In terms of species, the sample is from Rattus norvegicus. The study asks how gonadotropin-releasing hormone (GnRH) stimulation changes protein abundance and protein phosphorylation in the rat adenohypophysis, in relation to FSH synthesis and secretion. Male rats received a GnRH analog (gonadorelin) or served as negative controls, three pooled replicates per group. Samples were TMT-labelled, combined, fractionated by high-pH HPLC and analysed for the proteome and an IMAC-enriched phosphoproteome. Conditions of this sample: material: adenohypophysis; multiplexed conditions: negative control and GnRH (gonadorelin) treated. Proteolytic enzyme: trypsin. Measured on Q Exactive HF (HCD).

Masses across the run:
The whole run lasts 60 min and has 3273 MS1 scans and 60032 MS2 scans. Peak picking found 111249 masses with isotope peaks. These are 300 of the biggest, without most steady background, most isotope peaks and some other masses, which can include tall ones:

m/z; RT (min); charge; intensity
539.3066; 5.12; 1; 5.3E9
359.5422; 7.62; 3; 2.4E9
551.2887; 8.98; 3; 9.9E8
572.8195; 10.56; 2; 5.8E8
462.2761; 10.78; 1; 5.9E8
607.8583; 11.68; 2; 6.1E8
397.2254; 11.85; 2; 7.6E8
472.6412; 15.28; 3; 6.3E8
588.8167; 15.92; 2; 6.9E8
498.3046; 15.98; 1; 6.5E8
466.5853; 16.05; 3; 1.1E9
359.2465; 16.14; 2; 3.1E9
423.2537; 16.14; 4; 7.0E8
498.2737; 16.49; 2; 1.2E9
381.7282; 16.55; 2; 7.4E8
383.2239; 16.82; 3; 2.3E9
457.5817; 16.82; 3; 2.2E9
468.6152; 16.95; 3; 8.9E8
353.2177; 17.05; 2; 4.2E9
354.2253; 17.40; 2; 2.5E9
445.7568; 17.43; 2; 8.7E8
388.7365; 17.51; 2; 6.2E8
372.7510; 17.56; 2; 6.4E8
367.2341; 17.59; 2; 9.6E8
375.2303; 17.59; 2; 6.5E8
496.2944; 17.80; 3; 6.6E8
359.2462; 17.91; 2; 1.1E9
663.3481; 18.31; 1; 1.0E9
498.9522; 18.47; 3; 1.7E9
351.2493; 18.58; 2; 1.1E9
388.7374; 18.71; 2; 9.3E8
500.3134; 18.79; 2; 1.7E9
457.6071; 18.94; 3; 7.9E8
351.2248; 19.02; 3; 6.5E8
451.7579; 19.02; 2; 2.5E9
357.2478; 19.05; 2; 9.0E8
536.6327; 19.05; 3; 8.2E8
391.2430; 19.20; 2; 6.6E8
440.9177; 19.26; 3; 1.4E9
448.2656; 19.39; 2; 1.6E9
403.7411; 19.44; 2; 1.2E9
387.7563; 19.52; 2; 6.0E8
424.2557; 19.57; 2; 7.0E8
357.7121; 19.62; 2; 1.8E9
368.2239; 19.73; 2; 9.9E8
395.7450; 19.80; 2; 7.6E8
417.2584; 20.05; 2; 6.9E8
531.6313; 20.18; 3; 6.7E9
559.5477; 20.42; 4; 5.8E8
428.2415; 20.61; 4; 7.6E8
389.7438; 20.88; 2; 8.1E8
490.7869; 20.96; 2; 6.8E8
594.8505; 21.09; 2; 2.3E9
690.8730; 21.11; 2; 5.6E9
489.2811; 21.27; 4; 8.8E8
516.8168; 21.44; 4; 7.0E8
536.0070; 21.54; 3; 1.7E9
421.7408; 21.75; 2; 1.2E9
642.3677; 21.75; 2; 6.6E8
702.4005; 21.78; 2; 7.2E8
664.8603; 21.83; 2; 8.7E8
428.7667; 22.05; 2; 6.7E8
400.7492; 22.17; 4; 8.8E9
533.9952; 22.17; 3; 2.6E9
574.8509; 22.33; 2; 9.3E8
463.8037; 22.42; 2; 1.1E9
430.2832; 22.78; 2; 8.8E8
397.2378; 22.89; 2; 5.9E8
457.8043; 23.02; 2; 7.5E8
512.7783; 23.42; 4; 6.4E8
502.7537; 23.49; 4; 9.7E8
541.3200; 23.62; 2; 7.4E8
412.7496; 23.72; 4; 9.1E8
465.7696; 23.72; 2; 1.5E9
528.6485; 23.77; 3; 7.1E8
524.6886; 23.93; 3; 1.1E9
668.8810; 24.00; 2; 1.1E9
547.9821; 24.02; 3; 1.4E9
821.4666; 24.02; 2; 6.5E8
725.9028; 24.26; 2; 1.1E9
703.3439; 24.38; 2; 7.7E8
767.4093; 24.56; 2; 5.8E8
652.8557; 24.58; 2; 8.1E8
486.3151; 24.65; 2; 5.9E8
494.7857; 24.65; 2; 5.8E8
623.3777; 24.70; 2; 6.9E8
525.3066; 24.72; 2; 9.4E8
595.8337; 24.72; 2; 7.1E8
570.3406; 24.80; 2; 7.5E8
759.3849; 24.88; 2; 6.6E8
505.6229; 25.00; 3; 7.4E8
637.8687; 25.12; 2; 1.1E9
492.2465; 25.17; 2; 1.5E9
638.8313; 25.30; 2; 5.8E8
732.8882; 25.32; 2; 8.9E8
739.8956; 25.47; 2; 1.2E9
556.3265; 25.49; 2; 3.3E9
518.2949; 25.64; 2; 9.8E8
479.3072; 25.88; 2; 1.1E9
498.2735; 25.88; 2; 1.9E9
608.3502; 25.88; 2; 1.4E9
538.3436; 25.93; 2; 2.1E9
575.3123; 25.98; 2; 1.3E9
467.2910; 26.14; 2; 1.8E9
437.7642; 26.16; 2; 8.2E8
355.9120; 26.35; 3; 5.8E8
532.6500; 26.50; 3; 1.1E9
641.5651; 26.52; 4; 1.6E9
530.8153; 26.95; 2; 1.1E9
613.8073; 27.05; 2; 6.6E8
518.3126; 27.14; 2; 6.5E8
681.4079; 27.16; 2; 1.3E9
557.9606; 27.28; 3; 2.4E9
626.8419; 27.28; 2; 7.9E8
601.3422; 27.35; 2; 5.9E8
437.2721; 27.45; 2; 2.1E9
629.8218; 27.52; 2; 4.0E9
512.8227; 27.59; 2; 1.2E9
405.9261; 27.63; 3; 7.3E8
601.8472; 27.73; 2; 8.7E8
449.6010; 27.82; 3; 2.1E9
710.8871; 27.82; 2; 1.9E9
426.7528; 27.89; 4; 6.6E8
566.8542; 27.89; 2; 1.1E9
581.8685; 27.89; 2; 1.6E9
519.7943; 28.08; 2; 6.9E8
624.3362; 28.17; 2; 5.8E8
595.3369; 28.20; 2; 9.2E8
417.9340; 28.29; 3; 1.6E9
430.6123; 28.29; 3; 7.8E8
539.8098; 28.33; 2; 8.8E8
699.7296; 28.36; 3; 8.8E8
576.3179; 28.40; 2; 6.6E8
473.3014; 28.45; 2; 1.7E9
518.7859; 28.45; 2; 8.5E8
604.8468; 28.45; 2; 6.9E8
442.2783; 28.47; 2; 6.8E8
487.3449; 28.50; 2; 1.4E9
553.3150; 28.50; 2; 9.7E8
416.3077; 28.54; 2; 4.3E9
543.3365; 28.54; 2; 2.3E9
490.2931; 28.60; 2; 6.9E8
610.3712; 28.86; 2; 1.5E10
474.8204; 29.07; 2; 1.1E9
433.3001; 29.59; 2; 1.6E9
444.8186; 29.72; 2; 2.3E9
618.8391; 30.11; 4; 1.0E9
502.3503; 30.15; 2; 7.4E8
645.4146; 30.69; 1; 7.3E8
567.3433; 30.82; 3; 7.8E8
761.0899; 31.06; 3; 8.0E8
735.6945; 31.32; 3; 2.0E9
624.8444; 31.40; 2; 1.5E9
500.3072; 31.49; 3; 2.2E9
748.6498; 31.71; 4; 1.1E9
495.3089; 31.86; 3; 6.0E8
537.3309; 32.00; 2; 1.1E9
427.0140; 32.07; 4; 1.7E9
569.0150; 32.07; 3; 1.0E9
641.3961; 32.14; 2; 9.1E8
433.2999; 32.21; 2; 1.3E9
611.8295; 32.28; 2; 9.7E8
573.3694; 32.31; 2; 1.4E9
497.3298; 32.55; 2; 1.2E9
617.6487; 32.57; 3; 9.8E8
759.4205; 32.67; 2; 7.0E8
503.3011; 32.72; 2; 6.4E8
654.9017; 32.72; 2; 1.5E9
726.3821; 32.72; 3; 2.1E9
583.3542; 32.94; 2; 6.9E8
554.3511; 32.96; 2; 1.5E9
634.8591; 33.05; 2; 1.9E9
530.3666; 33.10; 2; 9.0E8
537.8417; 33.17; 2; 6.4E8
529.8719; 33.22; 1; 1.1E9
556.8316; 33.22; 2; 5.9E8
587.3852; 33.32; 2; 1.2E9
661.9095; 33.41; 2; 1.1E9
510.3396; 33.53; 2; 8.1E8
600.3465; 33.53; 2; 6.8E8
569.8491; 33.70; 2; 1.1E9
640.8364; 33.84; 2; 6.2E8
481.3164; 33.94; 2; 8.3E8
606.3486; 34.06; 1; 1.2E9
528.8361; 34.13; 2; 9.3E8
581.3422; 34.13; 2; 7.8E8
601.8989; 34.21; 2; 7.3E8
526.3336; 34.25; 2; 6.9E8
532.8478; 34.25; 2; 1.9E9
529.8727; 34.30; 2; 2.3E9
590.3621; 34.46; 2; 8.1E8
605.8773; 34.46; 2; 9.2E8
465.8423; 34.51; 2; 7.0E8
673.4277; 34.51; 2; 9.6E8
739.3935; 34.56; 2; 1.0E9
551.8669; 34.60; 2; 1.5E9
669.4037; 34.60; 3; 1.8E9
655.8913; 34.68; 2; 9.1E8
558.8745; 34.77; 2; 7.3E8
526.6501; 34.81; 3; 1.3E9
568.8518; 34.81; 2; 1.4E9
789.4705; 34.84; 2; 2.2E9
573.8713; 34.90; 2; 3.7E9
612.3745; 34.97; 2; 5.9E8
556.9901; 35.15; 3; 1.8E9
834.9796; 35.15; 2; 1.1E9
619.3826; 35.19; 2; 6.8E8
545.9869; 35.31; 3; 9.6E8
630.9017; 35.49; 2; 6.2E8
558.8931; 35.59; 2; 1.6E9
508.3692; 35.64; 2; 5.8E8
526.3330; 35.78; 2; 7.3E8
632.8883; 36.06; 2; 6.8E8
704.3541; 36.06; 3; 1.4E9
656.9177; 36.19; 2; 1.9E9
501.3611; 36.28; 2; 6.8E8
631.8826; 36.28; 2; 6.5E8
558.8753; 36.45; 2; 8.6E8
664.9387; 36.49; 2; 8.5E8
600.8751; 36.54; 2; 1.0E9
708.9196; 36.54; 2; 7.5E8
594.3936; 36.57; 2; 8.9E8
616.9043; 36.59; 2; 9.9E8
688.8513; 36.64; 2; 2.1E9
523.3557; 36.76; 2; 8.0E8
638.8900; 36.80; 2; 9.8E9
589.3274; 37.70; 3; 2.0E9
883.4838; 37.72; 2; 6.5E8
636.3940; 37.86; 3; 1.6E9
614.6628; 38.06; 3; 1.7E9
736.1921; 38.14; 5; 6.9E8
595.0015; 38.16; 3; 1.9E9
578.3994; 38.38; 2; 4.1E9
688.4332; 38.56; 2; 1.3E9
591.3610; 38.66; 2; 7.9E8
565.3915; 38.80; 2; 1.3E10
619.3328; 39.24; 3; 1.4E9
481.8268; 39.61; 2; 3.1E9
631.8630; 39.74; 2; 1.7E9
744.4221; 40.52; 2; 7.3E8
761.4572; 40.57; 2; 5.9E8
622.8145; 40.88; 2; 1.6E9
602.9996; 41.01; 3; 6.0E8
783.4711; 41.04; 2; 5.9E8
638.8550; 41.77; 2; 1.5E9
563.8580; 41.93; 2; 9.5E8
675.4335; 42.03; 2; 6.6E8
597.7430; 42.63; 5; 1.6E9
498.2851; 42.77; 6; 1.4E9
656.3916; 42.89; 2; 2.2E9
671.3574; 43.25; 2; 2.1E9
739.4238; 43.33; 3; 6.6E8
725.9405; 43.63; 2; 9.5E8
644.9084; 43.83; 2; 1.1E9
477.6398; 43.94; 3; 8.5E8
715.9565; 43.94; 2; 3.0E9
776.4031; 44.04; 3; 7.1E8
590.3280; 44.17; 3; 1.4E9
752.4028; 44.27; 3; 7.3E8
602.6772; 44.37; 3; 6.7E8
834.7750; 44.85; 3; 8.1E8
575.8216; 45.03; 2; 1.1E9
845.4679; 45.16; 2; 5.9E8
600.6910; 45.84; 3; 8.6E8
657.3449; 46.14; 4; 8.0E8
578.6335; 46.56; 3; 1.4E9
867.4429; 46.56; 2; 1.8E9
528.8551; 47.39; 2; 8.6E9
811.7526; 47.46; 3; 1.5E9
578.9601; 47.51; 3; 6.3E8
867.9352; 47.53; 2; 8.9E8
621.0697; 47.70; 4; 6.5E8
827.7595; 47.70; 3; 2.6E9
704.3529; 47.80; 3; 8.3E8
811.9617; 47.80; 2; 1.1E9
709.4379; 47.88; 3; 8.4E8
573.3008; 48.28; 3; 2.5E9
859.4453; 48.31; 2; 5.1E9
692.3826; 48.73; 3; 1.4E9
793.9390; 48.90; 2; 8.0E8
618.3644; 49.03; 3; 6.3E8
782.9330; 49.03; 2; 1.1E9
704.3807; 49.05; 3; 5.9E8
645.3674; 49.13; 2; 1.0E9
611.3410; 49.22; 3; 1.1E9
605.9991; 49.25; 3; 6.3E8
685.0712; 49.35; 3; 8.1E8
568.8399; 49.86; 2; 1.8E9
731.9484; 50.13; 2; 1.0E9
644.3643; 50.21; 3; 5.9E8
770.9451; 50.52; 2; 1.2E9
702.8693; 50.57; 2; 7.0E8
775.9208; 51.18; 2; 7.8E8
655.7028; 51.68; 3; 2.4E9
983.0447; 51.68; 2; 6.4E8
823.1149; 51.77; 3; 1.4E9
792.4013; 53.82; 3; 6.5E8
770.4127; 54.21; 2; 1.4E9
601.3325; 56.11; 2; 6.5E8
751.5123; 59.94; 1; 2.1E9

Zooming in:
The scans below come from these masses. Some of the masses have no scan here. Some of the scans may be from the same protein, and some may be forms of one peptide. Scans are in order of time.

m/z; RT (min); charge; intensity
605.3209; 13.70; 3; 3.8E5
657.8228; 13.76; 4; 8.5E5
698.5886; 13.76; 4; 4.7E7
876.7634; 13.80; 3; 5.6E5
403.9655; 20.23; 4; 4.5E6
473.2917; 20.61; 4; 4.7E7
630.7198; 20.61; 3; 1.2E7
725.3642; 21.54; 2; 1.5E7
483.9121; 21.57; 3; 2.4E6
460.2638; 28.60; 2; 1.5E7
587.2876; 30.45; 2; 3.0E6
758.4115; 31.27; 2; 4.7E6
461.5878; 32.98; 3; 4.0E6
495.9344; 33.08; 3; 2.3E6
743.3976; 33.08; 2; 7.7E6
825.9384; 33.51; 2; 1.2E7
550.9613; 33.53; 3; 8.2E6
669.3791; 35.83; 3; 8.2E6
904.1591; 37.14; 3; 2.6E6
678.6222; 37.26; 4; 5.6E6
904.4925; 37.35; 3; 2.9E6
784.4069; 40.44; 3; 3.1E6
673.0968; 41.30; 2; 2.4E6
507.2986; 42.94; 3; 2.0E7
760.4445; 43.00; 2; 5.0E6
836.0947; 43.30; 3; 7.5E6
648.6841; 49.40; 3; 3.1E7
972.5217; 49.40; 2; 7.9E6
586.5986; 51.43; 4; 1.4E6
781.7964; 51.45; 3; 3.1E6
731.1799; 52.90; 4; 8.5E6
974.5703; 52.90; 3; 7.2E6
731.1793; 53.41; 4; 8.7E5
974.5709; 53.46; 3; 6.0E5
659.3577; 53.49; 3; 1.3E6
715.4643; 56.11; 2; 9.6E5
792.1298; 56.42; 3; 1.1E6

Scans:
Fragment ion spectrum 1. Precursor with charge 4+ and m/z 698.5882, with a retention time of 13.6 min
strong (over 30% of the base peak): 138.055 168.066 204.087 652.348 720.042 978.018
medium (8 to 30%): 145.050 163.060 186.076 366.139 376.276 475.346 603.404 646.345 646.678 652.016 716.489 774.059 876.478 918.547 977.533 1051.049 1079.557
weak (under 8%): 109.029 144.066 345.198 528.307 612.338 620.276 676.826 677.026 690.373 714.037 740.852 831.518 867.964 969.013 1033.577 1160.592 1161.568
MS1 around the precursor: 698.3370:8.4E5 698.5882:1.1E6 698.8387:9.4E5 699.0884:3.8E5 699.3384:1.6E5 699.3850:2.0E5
Proposed sequence: (+229.16)-DN(+1038.38)HTHSDIQVK(+229.16) isolated at M+1
Probability correct: 0.90
Fragment assignments: 376.276 -> y1, 475.346 -> y2, 603.404 -> y3, 716.489 -> y4, 831.518 -> y5, 918.547 -> y6, 528.307 -> y7²⁺, 345.198 -> b1, 138.055 -> ox HexNAc fragment, 144.066 -> ox HexNAc fragment, 168.066 -> ox HexNAc-2H2O, 186.076 -> ox HexNAc-H2O, 204.087 -> ox HexNAc, 366.139 -> ox HexHexNAc, 652.348 -> Y1³⁺, 720.042 -> Y2³⁺, 774.059 -> Y3³⁺, 876.478 -> Y0²⁺, 978.018 -> Y1²⁺, 1051.049 -> Y1+Fuc²⁺, 1079.557 -> Y2²⁺, 1160.592 -> Y3²⁺

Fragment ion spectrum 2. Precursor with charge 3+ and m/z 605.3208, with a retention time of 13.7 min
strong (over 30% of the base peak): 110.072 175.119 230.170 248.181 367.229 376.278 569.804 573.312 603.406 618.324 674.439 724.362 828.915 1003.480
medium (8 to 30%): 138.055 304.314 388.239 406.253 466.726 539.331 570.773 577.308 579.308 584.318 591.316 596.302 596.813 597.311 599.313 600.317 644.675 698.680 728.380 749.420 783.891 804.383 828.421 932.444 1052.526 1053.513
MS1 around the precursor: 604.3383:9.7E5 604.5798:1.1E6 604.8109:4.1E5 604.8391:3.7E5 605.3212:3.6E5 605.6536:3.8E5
Proposed sequence: none found

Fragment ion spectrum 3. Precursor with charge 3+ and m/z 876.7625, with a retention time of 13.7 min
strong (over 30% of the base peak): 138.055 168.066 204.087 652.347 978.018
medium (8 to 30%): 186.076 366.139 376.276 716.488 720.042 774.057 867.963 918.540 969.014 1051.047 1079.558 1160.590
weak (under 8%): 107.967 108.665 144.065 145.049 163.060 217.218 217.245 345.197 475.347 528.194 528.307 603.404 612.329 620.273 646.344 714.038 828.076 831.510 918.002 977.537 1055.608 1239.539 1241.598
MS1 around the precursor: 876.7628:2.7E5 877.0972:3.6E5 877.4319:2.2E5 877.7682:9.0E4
Proposed sequence: (+229.16)-DN(+876.32)HTHSDIQVK(+229.16)
Probability correct: 0.90
Fragment assignments: 376.276 -> y1, 475.347 -> y2, 603.404 -> y3, 716.488 -> y4, 831.510 -> y5, 918.540 -> y6, 1055.608 -> y7, 528.307 -> y7²⁺, 345.197 -> b1, 138.055 -> ox HexNAc fragment, 144.065 -> ox HexNAc fragment, 168.066 -> ox HexNAc-2H2O, 186.076 -> ox HexNAc-H2O, 204.087 -> ox HexNAc, 366.139 -> ox HexHexNAc, 528.194 -> ox Hex2HexNAc, 652.347 -> Y1³⁺, 720.042 -> Y2³⁺, 774.057 -> Y3³⁺, 828.076 -> Y4³⁺, 978.018 -> Y1²⁺, 1051.047 -> Y1+Fuc²⁺, 1079.558 -> Y2²⁺, 1160.590 -> Y3²⁺, 1241.598 -> Y4²⁺

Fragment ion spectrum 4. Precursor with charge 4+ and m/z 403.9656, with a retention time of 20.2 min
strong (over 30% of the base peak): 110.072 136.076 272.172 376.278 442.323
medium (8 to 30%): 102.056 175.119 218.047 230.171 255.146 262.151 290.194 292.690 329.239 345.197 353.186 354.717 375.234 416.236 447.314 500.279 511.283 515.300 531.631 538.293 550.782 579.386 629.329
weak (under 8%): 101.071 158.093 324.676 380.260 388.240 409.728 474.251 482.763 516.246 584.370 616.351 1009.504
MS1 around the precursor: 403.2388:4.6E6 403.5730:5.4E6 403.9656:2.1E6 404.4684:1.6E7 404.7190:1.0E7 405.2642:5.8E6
Proposed sequence: (+229.16)-GSHHGLEQYLSR
Probability correct: 0.99
Fragment assignments: 175.119 -> y1, 262.151 -> y2, 375.234 -> y3, 538.293 -> y4, 511.283 -> b3, 324.676 -> b4²⁺, 353.186 -> b5²⁺, 409.728 -> b6²⁺, 474.251 -> b7²⁺, 158.093 -> y1-NH3, 101.071 -> imm Q, 102.056 -> imm E, 110.072 -> imm H, 136.076 -> imm Y, 230.171 -> tag ion

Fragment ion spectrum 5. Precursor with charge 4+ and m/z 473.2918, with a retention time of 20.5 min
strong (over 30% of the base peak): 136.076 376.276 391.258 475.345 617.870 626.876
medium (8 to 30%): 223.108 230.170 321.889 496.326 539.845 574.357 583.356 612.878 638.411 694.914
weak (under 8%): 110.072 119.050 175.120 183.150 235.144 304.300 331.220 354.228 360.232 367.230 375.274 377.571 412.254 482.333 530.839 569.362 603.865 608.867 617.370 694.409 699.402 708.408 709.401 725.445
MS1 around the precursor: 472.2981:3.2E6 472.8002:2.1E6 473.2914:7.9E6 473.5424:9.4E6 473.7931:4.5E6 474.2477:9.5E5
Proposed sequence: (+229.16)-HGK(+229.16)PISSSYVK(+229.16)
Probability correct: 0.99
Fragment assignments: 376.276 -> y1, 475.345 -> y2, 638.411 -> y3, 725.445 -> y4, 367.230 -> b1, 391.258 -> b3²⁺, 496.326 -> b5²⁺, 331.220 -> b5³⁺, 539.845 -> b6²⁺, 360.232 -> b6³⁺, 583.356 -> b7²⁺, 626.876 -> b8²⁺, 708.408 -> b9²⁺, 530.839 -> b6-H2O²⁺, 574.357 -> b7-H2O²⁺, 617.870 -> b8-H2O²⁺, 699.402 -> b9-H2O²⁺, 110.072 -> imm H, 136.076 -> imm Y, 230.170 -> tag ion

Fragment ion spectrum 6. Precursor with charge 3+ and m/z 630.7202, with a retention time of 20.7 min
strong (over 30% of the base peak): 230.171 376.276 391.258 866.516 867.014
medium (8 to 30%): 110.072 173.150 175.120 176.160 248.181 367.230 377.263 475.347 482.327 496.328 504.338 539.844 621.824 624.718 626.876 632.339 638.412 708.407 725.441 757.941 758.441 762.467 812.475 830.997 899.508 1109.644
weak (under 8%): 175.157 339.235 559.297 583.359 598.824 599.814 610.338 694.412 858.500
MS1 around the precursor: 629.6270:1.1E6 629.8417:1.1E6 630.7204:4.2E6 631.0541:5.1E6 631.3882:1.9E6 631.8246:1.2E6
The same neutral mass as scan 5, in a different charge state and at about the same time. Recurring here: scan 5's b6²⁺, b7²⁺, b8²⁺, b9²⁺, y1, y2, y3 and y4.
Proposed sequence: (+229.16)-HGK(+229.16)PISSSYVK(+229.16)
Probability correct: 0.99
Fragment assignments: 376.276 -> y1, 475.347 -> y2, 638.412 -> y3, 725.441 -> y4, 812.475 -> y5, 899.508 -> y6, 1109.644 -> y8, 762.467 -> y10²⁺, 367.230 -> b1, 391.258 -> b3²⁺, 496.328 -> b5²⁺, 539.844 -> b6²⁺, 583.359 -> b7²⁺, 626.876 -> b8²⁺, 708.407 -> b9²⁺, 757.941 -> b10²⁺, 339.235 -> a1, 624.718 -> prec-H2O³⁺, 110.072 -> imm H, 230.171 -> tag ion, 758.441 -> b10²⁺+i

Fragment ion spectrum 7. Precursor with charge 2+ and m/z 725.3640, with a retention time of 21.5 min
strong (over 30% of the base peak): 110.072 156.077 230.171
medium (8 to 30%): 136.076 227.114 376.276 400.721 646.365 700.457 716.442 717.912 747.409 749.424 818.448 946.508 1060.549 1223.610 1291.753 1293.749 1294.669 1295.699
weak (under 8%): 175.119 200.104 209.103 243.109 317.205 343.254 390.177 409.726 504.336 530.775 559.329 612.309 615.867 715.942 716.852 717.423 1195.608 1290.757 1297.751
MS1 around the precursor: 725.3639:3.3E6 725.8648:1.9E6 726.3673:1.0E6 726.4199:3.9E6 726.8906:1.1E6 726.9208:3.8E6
Proposed sequence: (+229.16)-ISESTAQNYAH
Probability correct: 0.99
Fragment assignments: 156.077 -> y1, 227.114 -> y2, 390.177 -> y3, 343.254 -> b1, 559.329 -> b3, 646.365 -> b4, 747.409 -> b5, 818.448 -> b6, 946.508 -> b7, 1060.549 -> b8, 1223.610 -> b9, 209.103 -> y2-H2O, 716.852 -> prec-NH3²⁺, 200.104 -> int(AQ), 243.109 -> int(QN), 110.072 -> imm H, 136.076 -> imm Y, 230.171 -> tag ion

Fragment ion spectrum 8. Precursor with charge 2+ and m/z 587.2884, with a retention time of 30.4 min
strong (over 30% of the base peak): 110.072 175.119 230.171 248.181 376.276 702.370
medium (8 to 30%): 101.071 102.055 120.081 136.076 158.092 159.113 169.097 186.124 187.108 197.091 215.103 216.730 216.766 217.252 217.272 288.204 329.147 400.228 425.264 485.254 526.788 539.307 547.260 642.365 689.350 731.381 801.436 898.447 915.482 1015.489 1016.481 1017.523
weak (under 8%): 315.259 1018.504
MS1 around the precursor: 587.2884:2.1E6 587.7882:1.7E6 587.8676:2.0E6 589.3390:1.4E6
Proposed sequence: unidentified

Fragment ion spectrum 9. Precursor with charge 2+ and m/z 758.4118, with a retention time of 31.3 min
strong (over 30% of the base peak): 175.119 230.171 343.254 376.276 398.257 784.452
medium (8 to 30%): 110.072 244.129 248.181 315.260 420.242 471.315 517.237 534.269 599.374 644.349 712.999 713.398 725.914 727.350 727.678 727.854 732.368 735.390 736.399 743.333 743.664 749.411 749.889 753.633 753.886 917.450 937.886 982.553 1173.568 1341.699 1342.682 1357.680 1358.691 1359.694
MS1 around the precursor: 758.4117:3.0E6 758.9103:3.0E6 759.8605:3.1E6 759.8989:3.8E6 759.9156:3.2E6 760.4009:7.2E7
Proposed sequence: (+229.16)-LQQGGAPTPFDR
Probability correct: 0.99
Fragment assignments: 175.119 -> y1, 534.269 -> y4, 732.368 -> y6, 917.450 -> y9, 1173.568 -> y11, 343.254 -> b1, 471.315 -> b2, 599.374 -> b3, 784.452 -> b6, 982.553 -> b8, 1341.699 -> b11, 517.237 -> y4-NH3, 315.260 -> a1, 749.411 -> prec-H2O²⁺, 230.171 -> tag ion

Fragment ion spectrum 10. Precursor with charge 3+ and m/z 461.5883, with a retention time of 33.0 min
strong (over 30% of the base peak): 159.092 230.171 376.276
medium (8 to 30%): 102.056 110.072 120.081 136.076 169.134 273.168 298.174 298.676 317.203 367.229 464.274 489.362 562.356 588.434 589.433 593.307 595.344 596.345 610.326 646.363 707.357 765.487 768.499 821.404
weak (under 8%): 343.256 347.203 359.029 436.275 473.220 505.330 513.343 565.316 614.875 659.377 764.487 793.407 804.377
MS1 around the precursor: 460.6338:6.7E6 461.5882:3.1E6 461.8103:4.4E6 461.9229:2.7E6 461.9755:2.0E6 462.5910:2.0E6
Proposed sequence: (+229.16)-SFENNWK(+229.16)
Probability correct: 0.99
Fragment assignments: 376.276 -> y1, 562.356 -> y2, 317.203 -> b1, 464.274 -> b2, 707.357 -> b4, 821.404 -> b5, 273.168 -> y2-NH3²⁺, 659.377 -> y3-NH3, 804.377 -> b5-NH3, 436.275 -> a2, 565.316 -> a3, 793.407 -> a5, 102.056 -> imm E, 120.081 -> imm F, 159.092 -> imm W, 230.171 -> tag ion

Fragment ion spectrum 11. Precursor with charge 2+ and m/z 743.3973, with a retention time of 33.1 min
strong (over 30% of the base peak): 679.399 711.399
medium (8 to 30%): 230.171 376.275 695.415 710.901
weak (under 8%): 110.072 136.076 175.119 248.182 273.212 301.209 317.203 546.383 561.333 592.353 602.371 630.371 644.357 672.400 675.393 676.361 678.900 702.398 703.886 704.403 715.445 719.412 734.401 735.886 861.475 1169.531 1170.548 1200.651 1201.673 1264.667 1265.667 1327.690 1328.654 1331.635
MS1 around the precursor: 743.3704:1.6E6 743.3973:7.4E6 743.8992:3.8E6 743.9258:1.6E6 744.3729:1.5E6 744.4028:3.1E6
Proposed sequence: (+229.16)-AM(+15.99)LWM(+15.99)SEK(+229.16)
Probability correct: 0.90
Fragment assignments: 376.275 -> y1, 592.353 -> y3, 301.209 -> b1, 561.333 -> b3, 273.212 -> a1, 711.399 -> prec-CH4SO²⁺, 734.401 -> prec-H2O²⁺, 230.171 -> tag ion

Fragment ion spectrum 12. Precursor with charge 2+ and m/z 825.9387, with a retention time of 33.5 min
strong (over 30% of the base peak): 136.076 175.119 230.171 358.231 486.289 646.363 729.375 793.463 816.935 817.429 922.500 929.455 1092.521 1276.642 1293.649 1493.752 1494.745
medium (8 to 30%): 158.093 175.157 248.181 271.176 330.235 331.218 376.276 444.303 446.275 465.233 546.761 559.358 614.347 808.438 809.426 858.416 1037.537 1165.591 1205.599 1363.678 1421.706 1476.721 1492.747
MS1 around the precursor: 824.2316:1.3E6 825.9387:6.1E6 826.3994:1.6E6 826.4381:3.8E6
Proposed sequence: (+229.16)-QQQDEAYLASLR
Probability correct: 0.99
Fragment assignments: 175.119 -> y1, 446.275 -> y4, 559.358 -> y5, 793.463 -> y7, 922.500 -> y8, 1037.537 -> y9, 1165.591 -> y10, 1293.649 -> y11, 358.231 -> b1, 486.289 -> b2, 614.347 -> b3, 729.375 -> b4, 858.416 -> b5, 929.455 -> b6, 1092.521 -> b7, 1205.599 -> b8, 1276.642 -> b9, 1363.678 -> b10, 158.093 -> y1-NH3, 271.176 -> y2-NH3, 330.235 -> a1, 816.935 -> prec-H2O²⁺, 817.429 -> prec-NH3²⁺, 136.076 -> imm Y, 230.171 -> tag ion

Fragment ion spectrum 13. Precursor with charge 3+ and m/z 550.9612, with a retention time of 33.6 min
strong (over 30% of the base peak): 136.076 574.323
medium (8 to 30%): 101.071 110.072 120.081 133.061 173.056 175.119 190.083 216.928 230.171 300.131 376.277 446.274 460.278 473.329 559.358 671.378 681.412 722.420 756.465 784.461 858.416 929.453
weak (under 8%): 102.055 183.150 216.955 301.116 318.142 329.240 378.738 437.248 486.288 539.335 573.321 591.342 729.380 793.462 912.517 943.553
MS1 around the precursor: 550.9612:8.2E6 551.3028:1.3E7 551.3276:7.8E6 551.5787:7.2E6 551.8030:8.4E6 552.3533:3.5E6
Same neutral mass as scan 12, at another charge and at about the same time. Shared peaks include scan 12's b2, b4, b5, b6, y1, y4, y5 and y7.
Proposed sequence: (+229.16)-QQQDEAYLASLR
Probability correct: 0.99
Fragment assignments: 175.119 -> y1, 446.274 -> y4, 559.358 -> y5, 722.420 -> y6, 793.462 -> y7, 486.288 -> b2, 729.380 -> b4, 858.416 -> b5, 929.453 -> b6, 101.071 -> imm Q, 102.055 -> imm E, 136.076 -> imm Y, 230.171 -> tag ion

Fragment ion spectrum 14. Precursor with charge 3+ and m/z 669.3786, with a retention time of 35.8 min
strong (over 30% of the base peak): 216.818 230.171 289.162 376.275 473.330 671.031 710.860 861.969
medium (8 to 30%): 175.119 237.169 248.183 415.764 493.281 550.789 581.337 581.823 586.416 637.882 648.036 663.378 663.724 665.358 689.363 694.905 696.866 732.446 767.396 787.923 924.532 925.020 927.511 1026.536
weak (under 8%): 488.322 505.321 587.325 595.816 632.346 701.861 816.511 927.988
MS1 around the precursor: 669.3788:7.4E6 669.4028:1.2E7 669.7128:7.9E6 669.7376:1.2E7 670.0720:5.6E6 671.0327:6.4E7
Proposed sequence: (+229.16)-RPFLASEC(+57.02)TELPK(+229.16)
Probability correct: 0.90
Fragment assignments: 376.275 -> y1, 473.330 -> y2, 237.169 -> y2²⁺, 586.416 -> y3, 816.511 -> y5, 595.816 -> b8²⁺, 710.860 -> b10²⁺, 767.396 -> b11²⁺, 701.861 -> b10-H2O²⁺, 663.378 -> prec-H2O³⁺, 230.171 -> tag ion

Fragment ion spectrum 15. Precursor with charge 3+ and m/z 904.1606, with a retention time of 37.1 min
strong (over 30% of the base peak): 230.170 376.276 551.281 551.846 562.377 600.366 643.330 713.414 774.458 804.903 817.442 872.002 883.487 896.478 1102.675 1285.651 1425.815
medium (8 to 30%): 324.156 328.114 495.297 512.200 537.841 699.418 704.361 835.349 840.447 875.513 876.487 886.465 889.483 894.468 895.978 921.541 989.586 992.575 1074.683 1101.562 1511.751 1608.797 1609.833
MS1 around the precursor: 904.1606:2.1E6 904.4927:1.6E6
Proposed sequence: (+229.16)-K(+229.16)LEC(+57.02)LPPEPSPDDPDSVK(+229.16)
Probability correct: 0.99
Fragment assignments: 376.276 -> y1, 562.377 -> y3, 774.458 -> y5, 889.483 -> y6, 1101.562 -> y8, 551.281 -> y8²⁺, 1285.651 -> y10, 643.330 -> y10²⁺, 1511.751 -> y12, 1608.797 -> y13, 804.903 -> y13²⁺, 989.586 -> b4, 495.297 -> b4²⁺, 1102.675 -> b5, 600.366 -> b6²⁺, 1425.815 -> b8, 713.414 -> b8²⁺, 1074.683 -> a5, 324.156 -> int(PPE), 328.114 -> int(PDD), 512.200 -> int(PSPDD), 230.170 -> tag ion

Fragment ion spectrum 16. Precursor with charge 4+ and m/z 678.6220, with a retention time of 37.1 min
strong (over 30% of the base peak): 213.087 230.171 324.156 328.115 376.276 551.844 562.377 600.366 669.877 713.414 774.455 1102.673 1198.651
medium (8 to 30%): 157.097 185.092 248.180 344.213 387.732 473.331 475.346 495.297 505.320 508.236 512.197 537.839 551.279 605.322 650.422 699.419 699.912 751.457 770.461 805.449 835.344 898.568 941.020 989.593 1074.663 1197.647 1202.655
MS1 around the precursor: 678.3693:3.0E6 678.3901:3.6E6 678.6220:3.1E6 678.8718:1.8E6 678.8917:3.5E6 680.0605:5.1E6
Proposed sequence: (+229.16)-K(+229.16)LEC(+57.02)LPPEPSPDDPDSVK(+229.16) isolated at M+1
Probability correct: 0.99
Fragment assignments: 376.276 -> y1, 475.346 -> y2, 562.377 -> y3, 774.455 -> y5, 387.732 -> y5²⁺, 551.279 -> y8²⁺, 989.593 -> b4, 495.297 -> b4²⁺, 1102.673 -> b5, 551.844 -> b5²⁺, 600.366 -> b6²⁺, 713.414 -> b8²⁺, 805.449 -> b10²⁺, 157.097 -> int(PS-CO), 185.092 -> int(PS), 213.087 -> int(PD), 324.156 -> int(PPE), 328.115 -> int(PDD), 512.197 -> int(PSPDD), 230.171 -> tag ion

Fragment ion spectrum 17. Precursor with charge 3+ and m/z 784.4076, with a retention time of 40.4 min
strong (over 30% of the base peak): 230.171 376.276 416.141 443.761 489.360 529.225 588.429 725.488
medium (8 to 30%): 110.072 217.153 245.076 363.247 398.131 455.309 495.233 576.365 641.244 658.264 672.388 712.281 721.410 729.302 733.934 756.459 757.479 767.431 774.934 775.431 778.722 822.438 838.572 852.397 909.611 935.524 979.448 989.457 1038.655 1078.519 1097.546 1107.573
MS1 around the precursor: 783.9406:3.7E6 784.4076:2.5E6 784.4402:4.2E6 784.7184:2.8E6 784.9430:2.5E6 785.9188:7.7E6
Proposed sequence: (+229.16)-AAWYTLTC(+57.02)PGDK(+229.16)PC(+57.02)PR
Probability correct: 0.60
Fragment assignments: 443.761 -> y5²⁺, 822.438 -> b5, 935.524 -> b6, 778.722 -> prec-NH3³⁺, 230.171 -> tag ion

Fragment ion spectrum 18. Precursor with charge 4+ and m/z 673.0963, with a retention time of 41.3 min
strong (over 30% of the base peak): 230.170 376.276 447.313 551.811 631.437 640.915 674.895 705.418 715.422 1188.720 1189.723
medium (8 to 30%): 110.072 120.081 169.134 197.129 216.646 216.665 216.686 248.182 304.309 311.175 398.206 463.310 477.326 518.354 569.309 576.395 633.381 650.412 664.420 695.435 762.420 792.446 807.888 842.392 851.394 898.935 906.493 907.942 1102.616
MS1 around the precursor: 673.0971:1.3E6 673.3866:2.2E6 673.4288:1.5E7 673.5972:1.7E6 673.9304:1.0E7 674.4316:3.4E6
Proposed sequence: unidentified

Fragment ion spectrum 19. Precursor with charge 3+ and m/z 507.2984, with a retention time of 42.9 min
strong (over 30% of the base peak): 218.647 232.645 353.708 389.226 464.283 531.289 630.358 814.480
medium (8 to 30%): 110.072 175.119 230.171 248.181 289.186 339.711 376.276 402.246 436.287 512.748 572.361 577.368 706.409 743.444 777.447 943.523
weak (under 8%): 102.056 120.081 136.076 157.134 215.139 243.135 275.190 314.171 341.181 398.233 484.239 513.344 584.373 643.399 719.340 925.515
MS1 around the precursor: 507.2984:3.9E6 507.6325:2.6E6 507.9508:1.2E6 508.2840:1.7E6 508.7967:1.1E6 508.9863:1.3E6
Proposed sequence: (+229.16)-PHLEAIVENLR
Probability correct: 0.99
Fragment assignments: 175.119 -> y1, 402.246 -> y3, 531.289 -> y4, 630.358 -> y5, 743.444 -> y6, 814.480 -> y7, 943.523 -> y8, 464.283 -> b2, 232.645 -> b2²⁺, 577.368 -> b3, 289.186 -> b3²⁺, 706.409 -> b4, 353.708 -> b4²⁺, 777.447 -> b5, 389.226 -> b5²⁺, 925.515 -> y8-H2O, 436.287 -> a2, 215.139 -> int(LE-CO), 243.135 -> int(LE), 314.171 -> int(LEA), 102.056 -> imm E, 110.072 -> imm H, 230.171 -> tag ion

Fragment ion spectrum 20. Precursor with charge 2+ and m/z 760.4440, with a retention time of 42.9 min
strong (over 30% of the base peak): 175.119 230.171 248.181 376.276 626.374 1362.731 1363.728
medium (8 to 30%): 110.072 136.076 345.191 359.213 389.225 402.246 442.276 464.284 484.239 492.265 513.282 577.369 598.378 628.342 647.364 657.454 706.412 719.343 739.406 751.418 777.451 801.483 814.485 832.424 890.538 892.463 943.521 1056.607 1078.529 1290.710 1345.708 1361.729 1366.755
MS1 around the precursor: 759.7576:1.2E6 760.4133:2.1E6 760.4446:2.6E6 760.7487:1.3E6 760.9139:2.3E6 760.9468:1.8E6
Same neutral mass as scan 19, at another charge and at about the same time. Recurring here: scan 19's b3, b4, b5, b5²⁺, y1, y3, y7 and y8.
Proposed sequence: (+229.16)-PHLEAIVENLR
Probability correct: 0.99
Fragment assignments: 175.119 -> y1, 402.246 -> y3, 814.485 -> y7, 943.521 -> y8, 1056.607 -> y9, 464.284 -> b2, 577.369 -> b3, 706.412 -> b4, 777.451 -> b5, 389.225 -> b5²⁺, 890.538 -> b6, 513.282 -> y4-H2O, 110.072 -> imm H, 230.171 -> tag ion

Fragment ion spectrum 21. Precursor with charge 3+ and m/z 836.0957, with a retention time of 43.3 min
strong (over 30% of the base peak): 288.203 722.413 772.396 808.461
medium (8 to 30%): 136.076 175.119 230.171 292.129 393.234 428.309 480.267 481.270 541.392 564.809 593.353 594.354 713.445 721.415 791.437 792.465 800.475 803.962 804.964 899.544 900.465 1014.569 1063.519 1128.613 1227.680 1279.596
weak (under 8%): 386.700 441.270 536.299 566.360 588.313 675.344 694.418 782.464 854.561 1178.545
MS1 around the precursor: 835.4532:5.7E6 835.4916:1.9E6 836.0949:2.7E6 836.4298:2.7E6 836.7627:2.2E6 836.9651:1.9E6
Proposed sequence: (+229.16)-VVLGDSVDGGVTDYQPSGGADIR
Probability correct: 0.99
Fragment assignments: 175.119 -> y1, 288.203 -> y2, 588.313 -> y6, 675.344 -> y7, 772.396 -> y8, 386.700 -> y8²⁺, 1063.519 -> y10, 1178.545 -> y11, 1279.596 -> y12, 428.309 -> b2, 541.392 -> b3, 713.445 -> b5, 800.475 -> b6, 899.544 -> b7, 1014.569 -> b8, 1128.613 -> b10, 1227.680 -> b11, 782.464 -> b6-H2O, 292.129 -> int(YQ), 136.076 -> imm Y, 230.171 -> tag ion

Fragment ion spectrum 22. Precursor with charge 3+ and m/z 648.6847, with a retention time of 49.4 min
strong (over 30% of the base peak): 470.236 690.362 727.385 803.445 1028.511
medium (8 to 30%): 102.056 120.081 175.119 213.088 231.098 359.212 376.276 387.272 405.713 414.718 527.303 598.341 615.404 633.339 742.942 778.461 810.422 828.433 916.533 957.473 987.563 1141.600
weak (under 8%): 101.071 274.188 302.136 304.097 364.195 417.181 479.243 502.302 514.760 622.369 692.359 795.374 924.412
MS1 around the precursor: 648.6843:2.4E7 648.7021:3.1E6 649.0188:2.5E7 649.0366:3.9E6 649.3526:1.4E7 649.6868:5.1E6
Proposed sequence: (+229.16)-EPAAETEALLGMDLVR
Probability correct: 0.99
Fragment assignments: 175.119 -> y1, 274.188 -> y2, 387.272 -> y3, 502.302 -> y4, 633.339 -> y5, 690.362 -> y6, 803.445 -> y7, 916.533 -> y8, 987.563 -> y9, 359.212 -> b1, 527.303 -> b3, 598.341 -> b4, 727.385 -> b5, 828.433 -> b6, 957.473 -> b7, 1028.511 -> b8, 1141.600 -> b9, 810.422 -> b6-H2O, 213.088 -> int(ET-H2O), 231.098 -> int(ET), 302.136 -> int(AET), 304.097 -> int(GMD), 417.181 -> int(LGMD), 102.056 -> imm E

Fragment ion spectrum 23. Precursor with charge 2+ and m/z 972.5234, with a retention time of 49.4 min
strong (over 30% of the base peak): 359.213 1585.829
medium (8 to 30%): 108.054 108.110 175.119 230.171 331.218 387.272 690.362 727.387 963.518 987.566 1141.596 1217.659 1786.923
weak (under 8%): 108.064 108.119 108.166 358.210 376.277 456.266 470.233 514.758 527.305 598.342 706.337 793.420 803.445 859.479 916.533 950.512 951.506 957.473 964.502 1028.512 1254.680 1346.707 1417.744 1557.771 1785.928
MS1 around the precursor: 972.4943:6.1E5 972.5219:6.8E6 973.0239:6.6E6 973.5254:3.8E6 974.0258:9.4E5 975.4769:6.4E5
The same neutral mass as scan 22, in a different charge state and at about the same time. Recurring here: that scan's b8, b9, y1, y3, y6, y7, y8 and y9.
Proposed sequence: (+229.16)-EPAAETEALLGMDLVR
Probability correct: 0.99
Fragment assignments: 175.119 -> y1, 387.272 -> y3, 690.362 -> y6, 803.445 -> y7, 916.533 -> y8, 987.566 -> y9, 1217.659 -> y11, 1346.707 -> y12, 1417.744 -> y13, 1585.829 -> y15, 793.420 -> y15²⁺, 359.213 -> b1, 456.266 -> b2, 527.305 -> b3, 598.342 -> b4, 727.387 -> b5, 957.473 -> b7, 1028.512 -> b8, 1141.596 -> b9, 1254.680 -> b10, 1557.771 -> b13, 331.218 -> a1, 963.518 -> prec-H2O²⁺, 230.171 -> tag ion

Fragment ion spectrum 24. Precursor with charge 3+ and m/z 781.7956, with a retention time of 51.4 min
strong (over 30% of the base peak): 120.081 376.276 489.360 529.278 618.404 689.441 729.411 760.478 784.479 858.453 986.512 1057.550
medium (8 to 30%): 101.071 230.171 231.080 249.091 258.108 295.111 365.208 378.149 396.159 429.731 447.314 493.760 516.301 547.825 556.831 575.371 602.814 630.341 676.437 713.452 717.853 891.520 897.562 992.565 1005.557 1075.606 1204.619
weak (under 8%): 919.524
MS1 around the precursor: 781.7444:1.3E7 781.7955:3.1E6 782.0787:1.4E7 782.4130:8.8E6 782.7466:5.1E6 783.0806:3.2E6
Proposed sequence: (+229.16)-VEAALALQSLISNQTQAK(+229.16)
Probability correct: 0.90
Fragment assignments: 376.276 -> y1, 447.314 -> y2, 575.371 -> y3, 1005.557 -> y7, 784.479 -> b6, 897.562 -> b7, 101.071 -> imm Q, 230.171 -> tag ion

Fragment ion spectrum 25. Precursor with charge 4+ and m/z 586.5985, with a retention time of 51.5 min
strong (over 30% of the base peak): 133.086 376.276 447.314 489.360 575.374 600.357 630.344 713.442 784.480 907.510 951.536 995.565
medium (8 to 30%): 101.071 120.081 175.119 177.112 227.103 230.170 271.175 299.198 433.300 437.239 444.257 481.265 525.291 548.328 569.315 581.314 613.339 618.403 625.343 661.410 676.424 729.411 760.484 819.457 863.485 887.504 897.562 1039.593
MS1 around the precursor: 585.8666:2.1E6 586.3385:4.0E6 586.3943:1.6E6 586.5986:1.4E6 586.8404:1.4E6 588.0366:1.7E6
Same neutral mass as scan 24, at another charge and at about the same time. The peaks in common include that scan's b6, b7, y1, y2 and y3.
Proposed sequence: (+229.16)-VEAALALQSLISNQTQAK(+229.16)
Probability correct: 0.90
Fragment assignments: 376.276 -> y1, 447.314 -> y2, 575.374 -> y3, 676.424 -> y4, 600.357 -> b4, 713.442 -> b5, 784.480 -> b6, 897.562 -> b7, 101.071 -> imm Q, 230.170 -> tag ion

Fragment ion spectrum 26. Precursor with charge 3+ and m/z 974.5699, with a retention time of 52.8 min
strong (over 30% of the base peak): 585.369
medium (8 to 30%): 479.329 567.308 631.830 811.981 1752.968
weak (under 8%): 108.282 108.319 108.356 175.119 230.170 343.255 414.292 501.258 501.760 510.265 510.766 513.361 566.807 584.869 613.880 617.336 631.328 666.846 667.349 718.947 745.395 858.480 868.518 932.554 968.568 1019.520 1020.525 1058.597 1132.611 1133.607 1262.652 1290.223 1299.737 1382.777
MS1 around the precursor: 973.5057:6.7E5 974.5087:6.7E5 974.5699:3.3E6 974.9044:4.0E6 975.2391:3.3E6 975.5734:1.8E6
Proposed sequence: (+229.16)-IAVSK(+229.16)PN(+0.98)GPLADLQSLLQSGAQVR
Probability correct: 0.99
Fragment assignments: 175.119 -> y1, 617.336 -> y6, 745.395 -> y7, 858.480 -> y8, 1058.597 -> y10, 1299.737 -> y12, 1752.968 -> y17, 1290.223 -> y23²⁺, 343.255 -> b1, 414.292 -> b2, 513.361 -> b3, 479.329 -> b5²⁺, 585.369 -> b7²⁺, 613.880 -> b8²⁺, 718.947 -> b10²⁺, 811.981 -> b12²⁺, 868.518 -> b13²⁺, 932.554 -> b14²⁺, 968.568 -> prec-H2O³⁺, 230.170 -> tag ion

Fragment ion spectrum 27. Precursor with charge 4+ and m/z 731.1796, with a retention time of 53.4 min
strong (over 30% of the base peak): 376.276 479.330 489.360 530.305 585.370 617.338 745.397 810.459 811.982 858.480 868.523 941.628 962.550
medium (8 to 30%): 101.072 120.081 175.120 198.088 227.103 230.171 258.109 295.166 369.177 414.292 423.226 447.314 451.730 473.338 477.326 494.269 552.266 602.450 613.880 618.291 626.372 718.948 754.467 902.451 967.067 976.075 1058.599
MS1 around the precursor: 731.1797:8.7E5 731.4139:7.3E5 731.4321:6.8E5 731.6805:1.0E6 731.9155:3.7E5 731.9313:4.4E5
Same neutral mass as scan 26, at another charge. Recurring here: scan 26's b10²⁺, b12²⁺, b13²⁺, y1, y6, y7, y8 and y10.
Proposed sequence: (+229.16)-IAVSK(+229.16)PN(+0.98)GPLADLQSLLQSGAQVR
Probability correct: 0.95
Fragment assignments: 175.120 -> y1, 530.305 -> y5, 617.338 -> y6, 745.397 -> y7, 858.480 -> y8, 1058.599 -> y10, 414.292 -> b2, 479.330 -> b5²⁺, 585.370 -> b7²⁺, 613.880 -> b8²⁺, 718.948 -> b10²⁺, 754.467 -> b11²⁺, 811.982 -> b12²⁺, 868.523 -> b13²⁺, 976.075 -> b15²⁺, 967.067 -> b15-H2O²⁺, 101.072 -> imm Q, 230.171 -> tag ion

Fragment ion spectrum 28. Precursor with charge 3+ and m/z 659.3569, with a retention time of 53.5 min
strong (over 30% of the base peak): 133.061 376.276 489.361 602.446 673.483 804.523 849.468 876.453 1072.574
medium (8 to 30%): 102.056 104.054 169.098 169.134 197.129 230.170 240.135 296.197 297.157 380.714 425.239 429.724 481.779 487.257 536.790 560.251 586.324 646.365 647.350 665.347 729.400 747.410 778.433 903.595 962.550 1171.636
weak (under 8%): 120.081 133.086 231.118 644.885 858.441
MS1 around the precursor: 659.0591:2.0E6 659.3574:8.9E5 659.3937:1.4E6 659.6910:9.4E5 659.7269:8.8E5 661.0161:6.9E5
Proposed sequence: (+229.16)-SNFSLAILNVGAPAAGMN
Probability correct: 0.90
Fragment assignments: 133.061 -> y1, 560.251 -> y6, 665.347 -> b4, 778.433 -> b5, 849.468 -> b6, 962.550 -> b7, 104.054 -> imm M, 120.081 -> imm F, 230.170 -> tag ion

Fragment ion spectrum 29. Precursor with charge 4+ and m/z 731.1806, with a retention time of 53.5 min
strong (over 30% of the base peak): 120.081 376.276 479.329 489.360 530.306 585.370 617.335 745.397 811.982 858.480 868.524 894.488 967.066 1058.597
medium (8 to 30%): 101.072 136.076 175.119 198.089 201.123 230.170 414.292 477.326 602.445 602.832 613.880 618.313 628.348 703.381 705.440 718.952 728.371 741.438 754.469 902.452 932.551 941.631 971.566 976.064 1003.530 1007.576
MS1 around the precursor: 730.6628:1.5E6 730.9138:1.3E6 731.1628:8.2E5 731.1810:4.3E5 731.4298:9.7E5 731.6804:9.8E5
Same precursor as scan 27 and at about the same time. The peaks in common include that scan's b13²⁺, b15²⁺, y1, y5, y6, y7, y8 and y10.
Proposed sequence: (+229.16)-IAVSK(+229.16)PN(+0.98)GPLADLQSLLQSGAQVR
Probability correct: 0.95
Fragment assignments: 175.119 -> y1, 530.306 -> y5, 617.335 -> y6, 745.397 -> y7, 858.480 -> y8, 971.566 -> y9, 1058.597 -> y10, 414.292 -> b2, 479.329 -> b5²⁺, 585.370 -> b7²⁺, 613.880 -> b8²⁺, 718.952 -> b10²⁺, 754.469 -> b11²⁺, 811.982 -> b12²⁺, 868.524 -> b13²⁺, 932.551 -> b14²⁺, 976.064 -> b15²⁺, 728.371 -> y7-NH3, 967.066 -> b15-H2O²⁺, 201.123 -> int(SL), 101.072 -> imm Q, 230.170 -> tag ion

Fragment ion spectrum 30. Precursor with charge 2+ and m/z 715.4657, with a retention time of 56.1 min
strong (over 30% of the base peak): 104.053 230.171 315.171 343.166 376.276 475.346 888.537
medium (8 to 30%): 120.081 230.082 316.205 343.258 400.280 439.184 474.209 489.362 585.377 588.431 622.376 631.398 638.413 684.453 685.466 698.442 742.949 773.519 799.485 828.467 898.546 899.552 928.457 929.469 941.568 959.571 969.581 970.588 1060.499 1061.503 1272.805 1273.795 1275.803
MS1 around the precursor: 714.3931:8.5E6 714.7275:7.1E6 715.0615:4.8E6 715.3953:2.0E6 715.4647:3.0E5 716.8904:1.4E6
Proposed sequence: (+229.16)-GIWELLLK(+229.16)
Probability correct: 0.95
Fragment assignments: 376.276 -> y1, 489.362 -> y2, 400.280 -> b2, 941.568 -> b6, 230.171 -> tag ion
Apparently also in the isolation window: (+229.16)-IIEVVDAIMTTAQSHQR, 3+, precursor 714.39. Ions: 684.453 -> b4, 898.546 -> b6, 928.457 -> y8, 969.581 -> b7

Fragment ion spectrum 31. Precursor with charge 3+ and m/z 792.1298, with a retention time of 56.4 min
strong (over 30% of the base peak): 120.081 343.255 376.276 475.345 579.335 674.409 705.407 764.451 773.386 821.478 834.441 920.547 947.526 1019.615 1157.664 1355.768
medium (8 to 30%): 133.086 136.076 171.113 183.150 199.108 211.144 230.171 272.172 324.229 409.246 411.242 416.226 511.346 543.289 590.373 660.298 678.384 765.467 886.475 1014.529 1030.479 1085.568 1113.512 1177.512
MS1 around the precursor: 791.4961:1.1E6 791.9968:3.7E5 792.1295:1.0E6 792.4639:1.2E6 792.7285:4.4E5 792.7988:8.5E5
Proposed sequence: (+229.16)-LPAYFVVPTPLLEDDVK(+229.16)
Probability correct: 0.99
Fragment assignments: 376.276 -> y1, 475.345 -> y2, 590.373 -> y3, 834.441 -> y5, 947.526 -> y6, 1157.664 -> y8, 579.335 -> y8²⁺, 1355.768 -> y10, 678.384 -> y10²⁺, 343.255 -> b1, 511.346 -> b3, 674.409 -> b4, 821.478 -> b5, 920.547 -> b6, 1019.615 -> b7, 171.113 -> int(PT-CO), 183.150 -> int(PL-CO), 199.108 -> int(PT), 211.144 -> int(PL), 324.229 -> int(PLL), 409.246 -> int(PTPL), 120.081 -> imm F, 136.076 -> imm Y, 230.171 -> tag ion
Apparently also in the isolation window: (+229.16)-DLEEGIQALM(+15.99)QELEDGSPR, 3+, precursor 792.39. Ions: 272.172 -> y2, 416.226 -> y4, 660.298 -> y6, 773.386 -> b5, 886.475 -> b6, 1014.529 -> b7, 1030.479 -> y9, 1085.568 -> b8, 1177.512 -> y10

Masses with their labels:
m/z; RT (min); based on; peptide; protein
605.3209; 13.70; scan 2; unlabelled; -
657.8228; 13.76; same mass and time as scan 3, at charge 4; (+229.16)-DN(+876.32)HTHSDIQVK(+229.16); Pld3
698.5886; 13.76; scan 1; (+229.16)-DN(+1038.38)HTHSDIQVK(+229.16) isolated at M+1; Pld3
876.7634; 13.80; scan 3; (+229.16)-DN(+876.32)HTHSDIQVK(+229.16); Pld3
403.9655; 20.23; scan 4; (+229.16)-GSHHGLEQYLSR; Camlg
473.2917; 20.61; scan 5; (+229.16)-HGK(+229.16)PISSSYVK(+229.16); Pfkl
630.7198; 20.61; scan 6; (+229.16)-HGK(+229.16)PISSSYVK(+229.16); Pfkl
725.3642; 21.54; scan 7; (+229.16)-ISESTAQNYAH; Pfkl
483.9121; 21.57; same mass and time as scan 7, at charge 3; (+229.16)-ISESTAQNYAH; Pfkl
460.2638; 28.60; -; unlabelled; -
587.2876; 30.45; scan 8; unlabelled; -
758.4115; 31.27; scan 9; (+229.16)-LQQGGAPTPFDR; Pfkl
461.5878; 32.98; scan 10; (+229.16)-SFENNWK(+229.16); Pfkl
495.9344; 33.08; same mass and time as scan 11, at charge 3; (+229.16)-AM(+15.99)LWM(+15.99)SEK(+229.16); Pfkl
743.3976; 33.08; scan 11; (+229.16)-AM(+15.99)LWM(+15.99)SEK(+229.16); Pfkl
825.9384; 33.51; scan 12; (+229.16)-QQQDEAYLASLR; Faf2
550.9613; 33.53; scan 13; (+229.16)-QQQDEAYLASLR; Faf2
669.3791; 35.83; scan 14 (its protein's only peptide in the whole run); (+229.16)-RPFLASEC(+57.02)TELPK(+229.16); Isy1 (rests on one peptide)
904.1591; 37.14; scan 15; (+229.16)-K(+229.16)LEC(+57.02)LPPEPSPDDPDSVK(+229.16); Faf2
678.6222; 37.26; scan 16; (+229.16)-K(+229.16)LEC(+57.02)LPPEPSPDDPDSVK(+229.16) isolated at M+1; Faf2
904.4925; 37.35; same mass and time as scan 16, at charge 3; (+229.16)-K(+229.16)LEC(+57.02)LPPEPSPDDPDSVK(+229.16) isolated at M+1; Faf2
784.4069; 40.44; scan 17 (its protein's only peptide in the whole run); (+229.16)-AAWYTLTC(+57.02)PGDK(+229.16)PC(+57.02)PR (uncertain); Rabepk, if the peptide is right (rests on one peptide)
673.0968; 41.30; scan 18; unlabelled; -
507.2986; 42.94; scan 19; (+229.16)-PHLEAIVENLR; Pfkl
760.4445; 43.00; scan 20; (+229.16)-PHLEAIVENLR; Pfkl
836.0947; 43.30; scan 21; (+229.16)-VVLGDSVDGGVTDYQPSGGADIR; Camlg
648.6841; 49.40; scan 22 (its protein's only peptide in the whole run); (+229.16)-EPAAETEALLGMDLVR; Scrn1 (rests on one peptide)
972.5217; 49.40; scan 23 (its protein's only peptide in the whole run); (+229.16)-EPAAETEALLGMDLVR; Scrn1 (rests on one peptide)
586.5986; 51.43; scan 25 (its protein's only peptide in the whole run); (+229.16)-VEAALALQSLISNQTQAK(+229.16); Ipo8 (rests on one peptide)
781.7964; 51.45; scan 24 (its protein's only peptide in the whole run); (+229.16)-VEAALALQSLISNQTQAK(+229.16); Ipo8 (rests on one peptide)
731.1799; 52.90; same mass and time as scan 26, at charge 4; (+229.16)-IAVSK(+229.16)PN(+0.98)GPLADLQSLLQSGAQVR; Pld3
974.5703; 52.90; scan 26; (+229.16)-IAVSK(+229.16)PN(+0.98)GPLADLQSLLQSGAQVR; Pld3
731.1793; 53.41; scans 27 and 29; (+229.16)-IAVSK(+229.16)PN(+0.98)GPLADLQSLLQSGAQVR; Pld3
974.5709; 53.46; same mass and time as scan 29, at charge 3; (+229.16)-IAVSK(+229.16)PN(+0.98)GPLADLQSLLQSGAQVR; Pld3
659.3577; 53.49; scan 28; (+229.16)-SNFSLAILNVGAPAAGMN; Pfkl
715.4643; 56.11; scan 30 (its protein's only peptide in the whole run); (+229.16)-GIWELLLK(+229.16); Abca1 (rests on one peptide)
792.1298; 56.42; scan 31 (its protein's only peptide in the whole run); (+229.16)-LPAYFVVPTPLLEDDVK(+229.16); Mtmr12 (rests on one peptide)

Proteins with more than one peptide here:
- Scans 1, 3, 26, 27 and 29: 2 peptides of 5'-3' exonuclease PLD3 (Pld3, Q5FVH2). These scans cover residues 163-186 and 384-394 of its 488 residues.
- Scans 4 and 21: 2 peptides of Guided entry of tail-anchored proteins factor CAMLG (Camlg, Q6DGG9). These scans cover residues 83-105 and 146-157 of its 295 residues.
- Scans 5, 6, 7, 9, 10, 11, 19, 20 and 28: 7 peptides of ATP-dependent 6-phosphofructokinase, liver type (Pfkl, P30835). These scans cover residues 145-155, 270-280, 377-383, 398-415, 475-485, 661-672 and 682-689 of its 780 residues.
- Scans 12, 13, 15 and 16: 2 peptides of FAS-associated factor 2 (Faf2, Q5BK32). These scans cover residues 192-203 and 247-264 of its 346 residues.